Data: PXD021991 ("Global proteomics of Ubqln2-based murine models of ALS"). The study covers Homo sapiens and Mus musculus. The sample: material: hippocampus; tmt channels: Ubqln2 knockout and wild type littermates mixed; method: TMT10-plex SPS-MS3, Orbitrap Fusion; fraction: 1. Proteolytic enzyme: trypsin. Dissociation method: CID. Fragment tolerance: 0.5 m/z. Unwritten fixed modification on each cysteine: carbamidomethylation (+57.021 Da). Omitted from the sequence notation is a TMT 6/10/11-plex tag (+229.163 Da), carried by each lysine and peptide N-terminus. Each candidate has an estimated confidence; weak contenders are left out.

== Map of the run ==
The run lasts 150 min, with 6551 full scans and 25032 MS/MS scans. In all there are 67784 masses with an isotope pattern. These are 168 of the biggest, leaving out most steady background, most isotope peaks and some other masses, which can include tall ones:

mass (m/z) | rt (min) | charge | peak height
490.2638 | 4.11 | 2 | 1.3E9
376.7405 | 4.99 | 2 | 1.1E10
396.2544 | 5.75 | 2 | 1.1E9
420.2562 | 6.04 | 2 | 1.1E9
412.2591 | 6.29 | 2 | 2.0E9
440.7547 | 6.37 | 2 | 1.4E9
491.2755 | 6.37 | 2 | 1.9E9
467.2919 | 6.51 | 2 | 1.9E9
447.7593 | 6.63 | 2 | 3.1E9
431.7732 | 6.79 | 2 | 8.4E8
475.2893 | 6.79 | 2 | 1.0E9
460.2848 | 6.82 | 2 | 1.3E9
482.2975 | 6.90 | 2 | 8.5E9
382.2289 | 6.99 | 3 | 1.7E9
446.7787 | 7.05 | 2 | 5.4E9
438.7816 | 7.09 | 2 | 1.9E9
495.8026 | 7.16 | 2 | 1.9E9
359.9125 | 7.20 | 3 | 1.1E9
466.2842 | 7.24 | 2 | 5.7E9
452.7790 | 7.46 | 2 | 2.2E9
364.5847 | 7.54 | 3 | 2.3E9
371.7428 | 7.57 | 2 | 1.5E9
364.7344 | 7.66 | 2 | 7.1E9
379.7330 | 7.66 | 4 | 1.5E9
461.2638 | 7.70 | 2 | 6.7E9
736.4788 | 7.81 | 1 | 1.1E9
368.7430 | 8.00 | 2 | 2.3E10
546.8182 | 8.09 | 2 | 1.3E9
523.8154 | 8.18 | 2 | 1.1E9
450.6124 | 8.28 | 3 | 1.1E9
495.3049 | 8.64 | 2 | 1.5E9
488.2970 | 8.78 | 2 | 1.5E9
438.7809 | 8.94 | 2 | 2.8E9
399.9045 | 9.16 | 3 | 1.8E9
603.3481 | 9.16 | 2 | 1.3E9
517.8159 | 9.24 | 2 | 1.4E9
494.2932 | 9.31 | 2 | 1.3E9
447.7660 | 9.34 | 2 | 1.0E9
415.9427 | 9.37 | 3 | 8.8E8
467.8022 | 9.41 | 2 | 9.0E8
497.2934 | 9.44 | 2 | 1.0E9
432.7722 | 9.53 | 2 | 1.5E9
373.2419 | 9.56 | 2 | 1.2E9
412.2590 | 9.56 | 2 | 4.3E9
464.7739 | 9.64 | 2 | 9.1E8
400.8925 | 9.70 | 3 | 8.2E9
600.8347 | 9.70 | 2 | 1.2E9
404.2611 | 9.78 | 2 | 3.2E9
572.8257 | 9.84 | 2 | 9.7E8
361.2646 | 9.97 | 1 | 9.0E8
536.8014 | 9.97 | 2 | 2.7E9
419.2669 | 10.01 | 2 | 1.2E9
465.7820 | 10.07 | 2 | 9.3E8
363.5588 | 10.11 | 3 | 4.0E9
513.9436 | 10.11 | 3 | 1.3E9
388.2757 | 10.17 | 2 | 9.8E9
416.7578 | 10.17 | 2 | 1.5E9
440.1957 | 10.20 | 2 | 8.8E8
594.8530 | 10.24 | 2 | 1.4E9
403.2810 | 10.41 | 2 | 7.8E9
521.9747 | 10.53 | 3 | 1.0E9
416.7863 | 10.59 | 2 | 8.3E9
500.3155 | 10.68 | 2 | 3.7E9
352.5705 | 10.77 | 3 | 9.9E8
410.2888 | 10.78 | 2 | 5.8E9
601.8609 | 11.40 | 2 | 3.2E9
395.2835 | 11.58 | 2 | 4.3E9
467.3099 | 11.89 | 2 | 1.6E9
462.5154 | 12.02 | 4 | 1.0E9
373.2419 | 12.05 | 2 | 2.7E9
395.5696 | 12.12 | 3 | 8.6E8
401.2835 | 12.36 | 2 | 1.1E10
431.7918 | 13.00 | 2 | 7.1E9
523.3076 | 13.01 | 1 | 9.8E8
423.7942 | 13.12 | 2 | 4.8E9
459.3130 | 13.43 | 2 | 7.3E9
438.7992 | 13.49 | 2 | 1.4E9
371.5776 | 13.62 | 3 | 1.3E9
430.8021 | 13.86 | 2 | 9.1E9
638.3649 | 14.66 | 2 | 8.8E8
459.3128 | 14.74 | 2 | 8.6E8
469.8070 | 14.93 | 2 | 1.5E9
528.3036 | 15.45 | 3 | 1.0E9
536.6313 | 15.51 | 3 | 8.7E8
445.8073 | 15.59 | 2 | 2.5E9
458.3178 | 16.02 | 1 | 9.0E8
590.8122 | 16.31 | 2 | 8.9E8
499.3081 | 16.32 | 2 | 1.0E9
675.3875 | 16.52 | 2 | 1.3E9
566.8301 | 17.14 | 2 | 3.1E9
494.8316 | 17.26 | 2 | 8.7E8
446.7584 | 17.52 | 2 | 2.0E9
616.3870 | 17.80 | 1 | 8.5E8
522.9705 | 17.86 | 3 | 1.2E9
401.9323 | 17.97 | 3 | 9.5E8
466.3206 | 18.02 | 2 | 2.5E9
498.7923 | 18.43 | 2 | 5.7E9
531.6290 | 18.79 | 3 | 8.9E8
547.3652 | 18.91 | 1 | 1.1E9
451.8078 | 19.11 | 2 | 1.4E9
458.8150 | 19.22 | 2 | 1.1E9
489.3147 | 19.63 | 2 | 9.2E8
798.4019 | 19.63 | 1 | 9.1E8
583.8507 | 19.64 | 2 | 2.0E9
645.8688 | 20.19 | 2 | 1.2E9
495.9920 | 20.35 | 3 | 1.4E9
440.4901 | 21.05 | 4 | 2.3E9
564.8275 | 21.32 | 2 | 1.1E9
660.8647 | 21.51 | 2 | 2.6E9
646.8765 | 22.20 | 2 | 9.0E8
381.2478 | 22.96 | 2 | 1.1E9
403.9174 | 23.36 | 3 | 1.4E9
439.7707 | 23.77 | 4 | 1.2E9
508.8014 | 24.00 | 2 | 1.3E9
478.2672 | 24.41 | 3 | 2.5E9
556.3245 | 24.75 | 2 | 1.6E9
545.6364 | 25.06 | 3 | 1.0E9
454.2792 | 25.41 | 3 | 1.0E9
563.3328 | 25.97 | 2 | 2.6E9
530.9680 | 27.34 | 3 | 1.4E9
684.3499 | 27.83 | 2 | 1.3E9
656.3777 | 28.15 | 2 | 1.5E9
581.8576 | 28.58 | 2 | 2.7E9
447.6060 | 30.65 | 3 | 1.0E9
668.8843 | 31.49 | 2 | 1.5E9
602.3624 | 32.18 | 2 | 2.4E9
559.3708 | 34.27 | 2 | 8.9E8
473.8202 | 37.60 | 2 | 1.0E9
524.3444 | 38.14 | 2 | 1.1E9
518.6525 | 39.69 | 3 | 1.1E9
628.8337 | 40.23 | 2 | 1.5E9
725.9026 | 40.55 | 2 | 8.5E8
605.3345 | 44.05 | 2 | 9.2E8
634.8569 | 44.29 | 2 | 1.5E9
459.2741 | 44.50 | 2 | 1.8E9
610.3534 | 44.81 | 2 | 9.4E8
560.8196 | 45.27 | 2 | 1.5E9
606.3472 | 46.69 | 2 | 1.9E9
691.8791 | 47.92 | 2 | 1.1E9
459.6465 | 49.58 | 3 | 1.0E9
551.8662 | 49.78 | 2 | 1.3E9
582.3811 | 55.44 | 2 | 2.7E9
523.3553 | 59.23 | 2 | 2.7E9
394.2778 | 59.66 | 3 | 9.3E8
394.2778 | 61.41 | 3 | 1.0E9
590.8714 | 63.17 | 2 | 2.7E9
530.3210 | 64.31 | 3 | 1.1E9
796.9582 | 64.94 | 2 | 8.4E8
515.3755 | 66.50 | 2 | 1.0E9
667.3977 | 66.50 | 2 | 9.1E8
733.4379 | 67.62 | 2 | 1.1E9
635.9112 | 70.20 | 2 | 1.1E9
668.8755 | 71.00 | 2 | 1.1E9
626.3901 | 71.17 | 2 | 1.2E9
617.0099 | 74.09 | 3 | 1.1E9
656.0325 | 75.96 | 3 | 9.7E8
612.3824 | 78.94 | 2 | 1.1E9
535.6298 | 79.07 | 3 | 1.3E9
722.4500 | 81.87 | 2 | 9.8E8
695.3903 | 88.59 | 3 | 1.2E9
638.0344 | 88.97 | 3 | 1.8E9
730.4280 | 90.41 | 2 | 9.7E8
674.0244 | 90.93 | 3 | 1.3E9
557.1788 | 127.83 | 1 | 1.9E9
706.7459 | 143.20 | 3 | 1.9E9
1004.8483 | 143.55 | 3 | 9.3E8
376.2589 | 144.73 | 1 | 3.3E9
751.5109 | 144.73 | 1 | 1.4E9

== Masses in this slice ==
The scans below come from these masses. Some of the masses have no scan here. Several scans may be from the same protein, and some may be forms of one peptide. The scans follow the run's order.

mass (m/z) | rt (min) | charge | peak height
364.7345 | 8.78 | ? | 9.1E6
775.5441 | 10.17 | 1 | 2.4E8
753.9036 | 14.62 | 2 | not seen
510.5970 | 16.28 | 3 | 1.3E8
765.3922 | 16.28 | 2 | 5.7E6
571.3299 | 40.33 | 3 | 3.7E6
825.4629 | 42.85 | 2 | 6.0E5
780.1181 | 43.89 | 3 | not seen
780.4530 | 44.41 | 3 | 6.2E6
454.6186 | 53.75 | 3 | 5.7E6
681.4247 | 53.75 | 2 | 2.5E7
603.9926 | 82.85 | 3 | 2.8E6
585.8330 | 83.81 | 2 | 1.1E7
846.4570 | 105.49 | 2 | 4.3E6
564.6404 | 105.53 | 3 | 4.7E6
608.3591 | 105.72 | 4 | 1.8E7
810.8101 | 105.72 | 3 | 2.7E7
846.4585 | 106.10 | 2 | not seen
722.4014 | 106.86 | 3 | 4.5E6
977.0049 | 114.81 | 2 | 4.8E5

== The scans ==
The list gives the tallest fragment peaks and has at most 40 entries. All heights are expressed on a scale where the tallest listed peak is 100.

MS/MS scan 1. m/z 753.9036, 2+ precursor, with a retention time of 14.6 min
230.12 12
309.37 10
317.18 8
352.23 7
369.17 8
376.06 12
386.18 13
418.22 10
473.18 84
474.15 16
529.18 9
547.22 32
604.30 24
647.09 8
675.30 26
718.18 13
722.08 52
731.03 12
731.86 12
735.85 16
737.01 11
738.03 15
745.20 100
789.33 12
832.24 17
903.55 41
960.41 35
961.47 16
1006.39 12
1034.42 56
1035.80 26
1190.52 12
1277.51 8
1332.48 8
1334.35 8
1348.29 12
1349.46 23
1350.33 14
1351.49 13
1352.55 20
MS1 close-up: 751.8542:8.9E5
Explained peaks: 317.18: b1+, 418.22: b2+, 473.18: y2+, 474.15: y2+ 13C, 529.18: b3-H2O+, 547.22: b3+, 604.30: b4+ or y3+, 675.30: b5+, 745.20: parent-H2O++, 789.33: b6+, 903.55: y6+, 960.41: y7+, 961.47: y7+ 13C, 1006.39: a8+, 1034.42: b8+, 1190.52: y9+
Potential peptides:
1) STEGANNMPK | near certain
From: Excitatory amino acid transporter 2 (Slc1a2, P43006)

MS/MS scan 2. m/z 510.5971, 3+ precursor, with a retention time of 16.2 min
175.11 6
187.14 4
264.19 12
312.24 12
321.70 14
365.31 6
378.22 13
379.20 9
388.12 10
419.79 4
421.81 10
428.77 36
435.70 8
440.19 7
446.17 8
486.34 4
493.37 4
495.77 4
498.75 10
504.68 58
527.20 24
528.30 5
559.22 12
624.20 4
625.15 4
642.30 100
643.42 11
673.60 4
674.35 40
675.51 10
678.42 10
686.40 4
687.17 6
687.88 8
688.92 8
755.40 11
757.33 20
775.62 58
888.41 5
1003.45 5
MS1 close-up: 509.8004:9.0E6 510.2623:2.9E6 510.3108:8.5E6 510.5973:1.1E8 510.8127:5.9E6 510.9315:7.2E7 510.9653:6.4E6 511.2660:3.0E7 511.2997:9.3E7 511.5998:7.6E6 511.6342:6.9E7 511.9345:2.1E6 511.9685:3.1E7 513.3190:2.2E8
Explained peaks: 175.11: y1+, 264.19: y4++, 312.24: y2+, 321.70: y5++, 378.22: y6++, 388.12: b5++, 419.79: y7-H2O++, 428.77: y7++, 435.70: b6-H2O++, 440.19: y3+, 446.17: b2+, 486.34: y8++, 493.37: b7-H2O++, 504.68: parent-H2O+++, 527.20: y4+, 528.30: y4+ 13C, 559.22: b3+, 624.20: y5-H2O+, 642.30: y5+, 643.42: y5+ 13C, 674.35: b4+, 675.51: b4+ 13C, 678.42: b10++, 755.40: y6+, 757.33: b5-H2O+, 775.62: b5+, 888.41: b6+, 1003.45: b7+
Potential peptides:
1) SELDTIDSQHR | near certain
From: Excitatory amino acid transporter 2 (Slc1a2, P43006)

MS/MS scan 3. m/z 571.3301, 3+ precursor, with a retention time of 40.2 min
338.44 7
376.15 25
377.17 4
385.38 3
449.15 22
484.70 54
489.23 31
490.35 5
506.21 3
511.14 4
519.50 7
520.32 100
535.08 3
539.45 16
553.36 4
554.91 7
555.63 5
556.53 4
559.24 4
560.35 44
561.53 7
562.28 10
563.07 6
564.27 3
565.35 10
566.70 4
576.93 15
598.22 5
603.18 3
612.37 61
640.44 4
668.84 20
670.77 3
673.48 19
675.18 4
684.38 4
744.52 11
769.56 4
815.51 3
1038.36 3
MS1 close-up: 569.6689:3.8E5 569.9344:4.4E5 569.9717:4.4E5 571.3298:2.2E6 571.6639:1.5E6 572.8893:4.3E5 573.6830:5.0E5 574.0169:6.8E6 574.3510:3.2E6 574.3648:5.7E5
Explained peaks: 376.15: y1+, 377.17: y1+ 13C, 449.15: b6++, 484.70: b7++, 489.23: y2+, 490.35: y2+ 13C, 520.32: b8++, 560.35: y3+, 561.53: y3+ 13C, 565.35: parent-H2O+++, 576.93: b9++, 612.37: b10++, 668.84: b11++, 673.48: y4+, 684.38: y11++, 744.52: y5+, 815.51: y6+
Potential peptides:
1) N[Deamidated]ASHEQAAIALK | near certain
From: Disks large homolog 4 (Dlg4, Q62108)

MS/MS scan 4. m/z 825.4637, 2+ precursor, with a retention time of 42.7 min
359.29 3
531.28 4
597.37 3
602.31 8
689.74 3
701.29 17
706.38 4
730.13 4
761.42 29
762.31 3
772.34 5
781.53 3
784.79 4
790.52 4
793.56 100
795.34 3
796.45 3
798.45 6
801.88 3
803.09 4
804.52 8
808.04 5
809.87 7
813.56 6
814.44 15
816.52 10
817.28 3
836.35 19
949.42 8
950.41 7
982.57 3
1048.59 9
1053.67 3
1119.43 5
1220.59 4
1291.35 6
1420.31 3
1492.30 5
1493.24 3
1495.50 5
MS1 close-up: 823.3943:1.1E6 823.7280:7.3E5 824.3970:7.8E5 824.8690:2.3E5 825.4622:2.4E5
Explained peaks: 531.28: b3+, 597.37: y6+, 602.31: b4+, 701.29: b5+, 814.44: b6+, 816.52: parent-H2O++, 836.35: y9+, 949.42: y10+, 982.57: b8+, 1048.59: y11+, 1053.67: b9+, 1119.43: y12+, 1220.59: y13+
Potential peptides:
1) EATAVLPAAGPNPGR | near certain
From: Solute carrier family 49 member 4 (Slc49a4, Q8BFQ6)

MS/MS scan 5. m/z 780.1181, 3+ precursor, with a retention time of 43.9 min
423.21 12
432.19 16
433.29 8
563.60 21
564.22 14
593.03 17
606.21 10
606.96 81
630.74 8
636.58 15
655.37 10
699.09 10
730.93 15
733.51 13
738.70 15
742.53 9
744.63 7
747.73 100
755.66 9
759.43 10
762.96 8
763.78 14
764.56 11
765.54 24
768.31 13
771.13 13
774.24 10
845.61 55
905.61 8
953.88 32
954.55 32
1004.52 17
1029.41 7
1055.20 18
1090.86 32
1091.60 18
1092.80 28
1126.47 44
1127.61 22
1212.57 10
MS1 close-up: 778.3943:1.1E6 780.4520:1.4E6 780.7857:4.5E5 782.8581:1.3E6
Explained peaks: 423.21: y6++, 432.19: b2+, 564.22: y9++, 606.96: b7++, 636.58: y14+++, 655.37: b8++, 733.51: y10-H2O++, 742.53: y10++, 747.73: b10++, 774.24: parent-H2O+++, 845.61: y6+, 905.61: y13++, 953.88: y14++ or b14++, 1004.52: y15++, 1029.41: y8+, 1126.47: y9+, 1127.61: y9+ 13C, 1212.57: b7+
Potential peptides:
1) TTPPTQKPPSPPMSGK | near certain
From: Abl interactor 2 (Abi2, P62484)

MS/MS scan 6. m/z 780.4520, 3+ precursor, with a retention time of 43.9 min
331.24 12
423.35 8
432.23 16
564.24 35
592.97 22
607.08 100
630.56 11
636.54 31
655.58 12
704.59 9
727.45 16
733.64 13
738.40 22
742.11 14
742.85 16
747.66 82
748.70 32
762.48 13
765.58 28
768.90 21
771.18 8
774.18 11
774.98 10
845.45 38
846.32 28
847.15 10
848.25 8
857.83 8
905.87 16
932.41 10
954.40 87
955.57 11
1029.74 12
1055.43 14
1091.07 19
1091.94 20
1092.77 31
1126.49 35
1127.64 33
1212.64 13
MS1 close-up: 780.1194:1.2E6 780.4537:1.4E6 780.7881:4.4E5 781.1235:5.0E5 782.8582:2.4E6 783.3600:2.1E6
Explained peaks: 331.24: b1+, 423.35: y6++, 432.23: b2+, 564.24: y9++, 607.08: b7++, 636.54: y14+++, 655.58: b8++, 727.45: b5+, 733.64: y10-H2O++, 738.40: b10-H2O++, 742.85: y10++, 747.66: b10++, 774.18: parent-H2O+++, 845.45: y6+, 905.87: y13++, 932.41: y7+, 954.40: y14++, 1029.74: y8+, 1126.49: y9+, 1212.64: b7+
Potential peptides:
1) TTPPTQKPPSPPMSGK as its M+1 isotope | near certain
From: Abl interactor 2 (Abi2, P62484)

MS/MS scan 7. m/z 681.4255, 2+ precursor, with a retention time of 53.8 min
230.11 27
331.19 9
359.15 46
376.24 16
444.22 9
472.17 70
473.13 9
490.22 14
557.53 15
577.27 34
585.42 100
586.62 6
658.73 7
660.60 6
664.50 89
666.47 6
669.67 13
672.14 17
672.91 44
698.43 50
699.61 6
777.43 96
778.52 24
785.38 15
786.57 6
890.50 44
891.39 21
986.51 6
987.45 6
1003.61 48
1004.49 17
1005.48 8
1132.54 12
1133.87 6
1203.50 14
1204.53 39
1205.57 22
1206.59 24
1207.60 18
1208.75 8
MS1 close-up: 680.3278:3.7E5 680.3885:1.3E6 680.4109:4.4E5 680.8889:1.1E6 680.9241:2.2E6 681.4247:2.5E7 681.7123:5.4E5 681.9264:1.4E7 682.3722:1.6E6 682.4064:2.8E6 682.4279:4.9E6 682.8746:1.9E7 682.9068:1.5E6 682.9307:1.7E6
Explained peaks: 331.19: a1+, 359.15: b1+, 376.24: y1+, 444.22: a2+, 472.17: b2+, 473.13: b2+ 13C, 490.22: y2+, 577.27: y3+, 585.42: b3+, 586.62: b3+ 13C, 664.50: y4+, 672.14: parent-H2O++, 698.43: b4+, 699.61: b4+ 13C, 777.43: y5+, 778.52: y5+ 13C, 785.38: b5+, 786.57: b5+ 13C, 890.50: y6+, 891.39: y6+ 13C, 986.51: b7+, 1003.61: y7+, 1004.49: y7+ 13C
Potential peptides:
1) ELILSSNK | near certain
From: Leucine-rich repeat transmembrane neuronal protein 2 (Lrrtm2, Q8BGA3) (or a close relative)

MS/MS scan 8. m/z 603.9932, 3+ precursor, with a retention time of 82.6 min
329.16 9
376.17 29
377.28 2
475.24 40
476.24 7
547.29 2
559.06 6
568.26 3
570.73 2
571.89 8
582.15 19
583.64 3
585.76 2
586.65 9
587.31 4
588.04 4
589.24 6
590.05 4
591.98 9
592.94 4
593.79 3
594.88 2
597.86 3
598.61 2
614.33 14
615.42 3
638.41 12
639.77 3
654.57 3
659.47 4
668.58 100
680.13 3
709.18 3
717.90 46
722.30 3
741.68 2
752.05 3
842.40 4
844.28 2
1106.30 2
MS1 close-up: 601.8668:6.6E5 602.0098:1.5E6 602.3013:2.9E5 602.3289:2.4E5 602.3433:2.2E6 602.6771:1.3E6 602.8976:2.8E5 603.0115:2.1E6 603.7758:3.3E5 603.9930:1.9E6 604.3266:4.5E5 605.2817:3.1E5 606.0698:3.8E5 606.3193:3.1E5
Explained peaks: 329.16: b1+, 376.17: y1+, 377.28: y1+ 13C, 475.24: y2+, 476.24: y2+ 13C, 586.65: b9++, 614.33: b4+, 615.42: b4+ 13C, 638.41: y3+, 668.58: b10++, 717.90: b11++, 842.40: b6+
Potential peptides:
1) VPGMPMSDQYVK | near certain
From: AP-3 complex subunit delta-1 (Ap3d1, O54774)

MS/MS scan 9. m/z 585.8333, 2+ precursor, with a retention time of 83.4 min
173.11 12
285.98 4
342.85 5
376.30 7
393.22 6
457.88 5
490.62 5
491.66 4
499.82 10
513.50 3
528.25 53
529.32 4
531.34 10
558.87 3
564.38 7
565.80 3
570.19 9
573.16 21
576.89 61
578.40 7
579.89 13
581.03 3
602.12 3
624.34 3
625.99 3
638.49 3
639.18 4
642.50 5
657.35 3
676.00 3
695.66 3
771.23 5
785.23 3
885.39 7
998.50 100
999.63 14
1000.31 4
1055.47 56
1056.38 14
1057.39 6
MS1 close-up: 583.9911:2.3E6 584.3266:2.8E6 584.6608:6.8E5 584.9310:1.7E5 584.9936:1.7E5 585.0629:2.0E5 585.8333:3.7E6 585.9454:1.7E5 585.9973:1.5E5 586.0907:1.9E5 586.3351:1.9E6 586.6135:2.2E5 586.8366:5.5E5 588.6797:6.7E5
Explained peaks: 173.11: y2+, 285.98: y3+, 576.89: parent-H2O++, 624.34: b4-H2O+, 885.39: b7+, 998.50: b8+, 999.63: b8+ 13C, 1055.47: b9+, 1056.38: b9+ 13C
Potential peptides:
1) LGLEEGGLGP | near certain
From: Phosphatidylinositol 4,5-bisphosphate 5-phosphatase A (Inpp5j, P59644)

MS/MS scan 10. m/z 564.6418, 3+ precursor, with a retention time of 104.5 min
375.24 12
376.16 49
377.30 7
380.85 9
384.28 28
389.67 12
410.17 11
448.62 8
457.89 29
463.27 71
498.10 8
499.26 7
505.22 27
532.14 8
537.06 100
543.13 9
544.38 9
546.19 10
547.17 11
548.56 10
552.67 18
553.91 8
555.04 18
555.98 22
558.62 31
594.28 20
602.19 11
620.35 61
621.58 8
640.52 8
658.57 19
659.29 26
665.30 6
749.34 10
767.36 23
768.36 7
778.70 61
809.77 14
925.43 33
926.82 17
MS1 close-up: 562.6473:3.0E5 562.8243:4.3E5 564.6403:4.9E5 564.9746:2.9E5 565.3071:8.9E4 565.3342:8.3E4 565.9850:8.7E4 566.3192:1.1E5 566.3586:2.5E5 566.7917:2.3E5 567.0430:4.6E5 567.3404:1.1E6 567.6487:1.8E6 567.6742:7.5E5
Explained peaks: 376.16: y1+, 377.30: y1+ 13C, 380.85: b5-H2O++, 384.28: y4++, 389.67: b5++, 448.62: y5-H2O++, 457.89: y5++, 463.27: b6++, 505.22: y2+, 537.06: b7++, 558.62: parent-H2O+++, 594.28: b8++, 602.19: y3-H2O+, 620.35: y3+, 659.29: b9++, 665.30: b4+, 749.34: y4-H2O+, 767.36: y4+, 768.36: y4+ 13C, 925.43: b6+
Potential peptides:
1) NAYSIFFDEK | near certain
From: Synaptotagmin-12 (Syt12, Q920N7)

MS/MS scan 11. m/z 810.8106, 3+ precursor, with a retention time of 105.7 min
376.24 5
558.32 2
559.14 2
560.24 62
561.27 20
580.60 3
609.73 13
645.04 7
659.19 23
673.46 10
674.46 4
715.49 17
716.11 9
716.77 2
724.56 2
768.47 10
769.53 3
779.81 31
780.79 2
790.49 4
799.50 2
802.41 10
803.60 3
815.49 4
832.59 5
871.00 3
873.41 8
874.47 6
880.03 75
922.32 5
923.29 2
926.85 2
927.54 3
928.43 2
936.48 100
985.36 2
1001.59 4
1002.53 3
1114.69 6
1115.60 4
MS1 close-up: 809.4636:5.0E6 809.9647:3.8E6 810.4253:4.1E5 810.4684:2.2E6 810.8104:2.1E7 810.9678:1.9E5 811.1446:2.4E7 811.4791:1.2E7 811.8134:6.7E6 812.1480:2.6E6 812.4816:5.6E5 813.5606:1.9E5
Explained peaks: 376.24: y1+, 558.32: b4+, 560.24: y3+, 561.27: y3+ 13C, 609.73: b11++, 659.19: b12++, 673.46: y4+, 674.46: y4+ 13C, 715.49: b13++, 768.47: b6+, 769.53: b6+ 13C, 779.81: b14++, 802.41: y5+, 803.60: y5+ 13C, 873.41: y6+, 936.48: b17++, 1001.59: y7+, 1002.53: y7+ 13C, 1114.69: y8+, 1115.60: y8+ 13C
Potential peptides:
1) TGLGPLPGTHGVLQAEIPSK | near certain
From: Phosphatidylinositol 4,5-bisphosphate 5-phosphatase A (Inpp5j, P59644)

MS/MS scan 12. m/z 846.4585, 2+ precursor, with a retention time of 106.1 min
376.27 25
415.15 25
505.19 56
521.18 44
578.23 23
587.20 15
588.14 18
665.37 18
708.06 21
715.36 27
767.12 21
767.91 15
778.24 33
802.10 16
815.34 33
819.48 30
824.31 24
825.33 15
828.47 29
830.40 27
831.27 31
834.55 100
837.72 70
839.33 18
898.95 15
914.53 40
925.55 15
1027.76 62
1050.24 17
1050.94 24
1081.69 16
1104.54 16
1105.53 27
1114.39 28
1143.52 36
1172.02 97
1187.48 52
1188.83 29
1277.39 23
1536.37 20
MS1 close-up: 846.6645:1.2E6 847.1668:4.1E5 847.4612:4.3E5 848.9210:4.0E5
Same neutral mass as scan 10, in a different charge state, but 2 min later. Recurring here: scan 10's b4+, b6+, y1+, y2+ and y4+.
Explained peaks: 376.27: y1+, 415.15: b2+, 505.19: y2+, 578.23: b3+, 665.37: b4+, 767.12: y4+, 778.24: b5+, 837.72: parent-H2O++, 914.53: y5+, 925.55: b6+, 1027.76: y6+, 1114.39: y7+, 1187.48: b8+, 1277.39: y8+
Potential peptides:
1) NAYSIFFDEK | near certain
From: Synaptotagmin-12 (Syt12, Q920N7)

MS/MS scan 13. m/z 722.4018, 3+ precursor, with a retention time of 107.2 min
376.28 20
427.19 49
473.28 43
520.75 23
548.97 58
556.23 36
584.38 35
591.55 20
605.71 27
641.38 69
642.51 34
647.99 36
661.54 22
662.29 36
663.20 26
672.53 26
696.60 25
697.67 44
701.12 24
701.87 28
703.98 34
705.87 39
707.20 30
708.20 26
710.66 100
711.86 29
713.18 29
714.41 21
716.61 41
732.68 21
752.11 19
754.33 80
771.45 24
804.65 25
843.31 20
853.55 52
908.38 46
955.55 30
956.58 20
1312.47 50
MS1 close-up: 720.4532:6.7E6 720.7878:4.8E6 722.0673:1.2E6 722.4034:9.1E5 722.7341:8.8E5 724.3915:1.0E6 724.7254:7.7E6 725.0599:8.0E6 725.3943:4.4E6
Explained peaks: 376.28: y1+, 427.19: y6++, 473.28: y2+, 520.75: b7++, 556.23: b8++ or a3+, 584.38: b3+, 641.38: y4+, 642.51: y4+ 13C, 647.99: b10-H2O++, 696.60: b11-H2O++, 705.87: b11++, 716.61: parent-H2O+++, 853.55: y6+
Potential peptides:
1) ILQPMLDASNPDPAPK | very likely
From: Homeobox protein PKNOX2 (Pknox2, Q8BG99)

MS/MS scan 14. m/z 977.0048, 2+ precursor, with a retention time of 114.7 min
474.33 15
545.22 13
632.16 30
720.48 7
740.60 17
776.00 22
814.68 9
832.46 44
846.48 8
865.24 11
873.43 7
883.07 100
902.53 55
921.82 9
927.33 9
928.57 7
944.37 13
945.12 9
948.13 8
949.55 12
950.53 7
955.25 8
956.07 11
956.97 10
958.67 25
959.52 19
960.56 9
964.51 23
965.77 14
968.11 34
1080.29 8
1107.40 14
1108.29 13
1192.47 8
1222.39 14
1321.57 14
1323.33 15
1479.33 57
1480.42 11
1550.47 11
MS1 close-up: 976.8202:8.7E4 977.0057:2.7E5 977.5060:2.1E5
Explained peaks: 474.33: y5+, 545.22: b3+, 632.16: b4+, 846.48: y9+, 927.33: b7-NH3+, 944.37: b7+, 968.11: parent-H2O++, 1107.40: b8+, 1222.39: b9+, 1321.57: y13+, 1323.33: b10+, 1479.33: b12+, 1480.42: b12+ 13C, 1550.47: b13+
Potential peptides:
1) DLSSPSQYDTGVALTGL | near certain
From: AP-3 complex subunit delta-1 (Ap3d1, O54774)

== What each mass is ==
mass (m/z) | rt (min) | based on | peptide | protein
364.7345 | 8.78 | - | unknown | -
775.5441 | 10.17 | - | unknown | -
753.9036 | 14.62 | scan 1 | STEGANNMPK | Slc1a2
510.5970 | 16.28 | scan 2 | SELDTIDSQHR | Slc1a2
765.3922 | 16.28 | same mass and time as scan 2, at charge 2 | SELDTIDSQHR | Slc1a2
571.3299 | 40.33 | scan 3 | N[Deamidated]ASHEQAAIALK | Dlg4
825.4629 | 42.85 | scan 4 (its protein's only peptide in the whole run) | EATAVLPAAGPNPGR | Slc49a4 (rests on one peptide)
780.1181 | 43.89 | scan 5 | TTPPTQKPPSPPMSGK | Abi2
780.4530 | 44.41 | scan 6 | TTPPTQKPPSPPMSGK as its M+1 isotope | Abi2
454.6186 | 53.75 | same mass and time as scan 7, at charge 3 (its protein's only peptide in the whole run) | ELILSSNK | Lrrtm2 (or a close relative) (rests on one peptide)
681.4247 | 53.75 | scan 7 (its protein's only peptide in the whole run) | ELILSSNK | Lrrtm2 (or a close relative) (rests on one peptide)
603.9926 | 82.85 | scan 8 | VPGMPMSDQYVK | Ap3d1
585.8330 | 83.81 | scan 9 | LGLEEGGLGP | Inpp5j
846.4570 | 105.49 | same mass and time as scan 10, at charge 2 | NAYSIFFDEK | Syt12
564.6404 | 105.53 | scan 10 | NAYSIFFDEK | Syt12
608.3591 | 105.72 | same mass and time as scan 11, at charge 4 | TGLGPLPGTHGVLQAEIPSK | Inpp5j
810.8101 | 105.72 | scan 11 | TGLGPLPGTHGVLQAEIPSK | Inpp5j
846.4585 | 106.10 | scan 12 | NAYSIFFDEK | Syt12
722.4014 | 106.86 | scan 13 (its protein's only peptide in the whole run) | ILQPMLDASNPDPAPK | Pknox2 (rests on one peptide)
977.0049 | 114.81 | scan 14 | DLSSPSQYDTGVALTGL | Ap3d1

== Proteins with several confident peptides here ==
- Scans 1 and 2: 2 peptides of Excitatory amino acid transporter 2 (Slc1a2, P43006). These scans cover residues 3-12 and 498-508 of its 572 residues.
- Scans 8 and 14: 2 peptides of AP-3 complex subunit delta-1 (Ap3d1, O54774). These scans cover residues 119-135 and 715-726 of its 1199 residues.
- Scans 9 and 11: 2 peptides of Phosphatidylinositol 4,5-bisphosphate 5-phosphatase A (Inpp5j, P59644). These scans cover residues 16-35 and 994-1003 of its 1003 residues.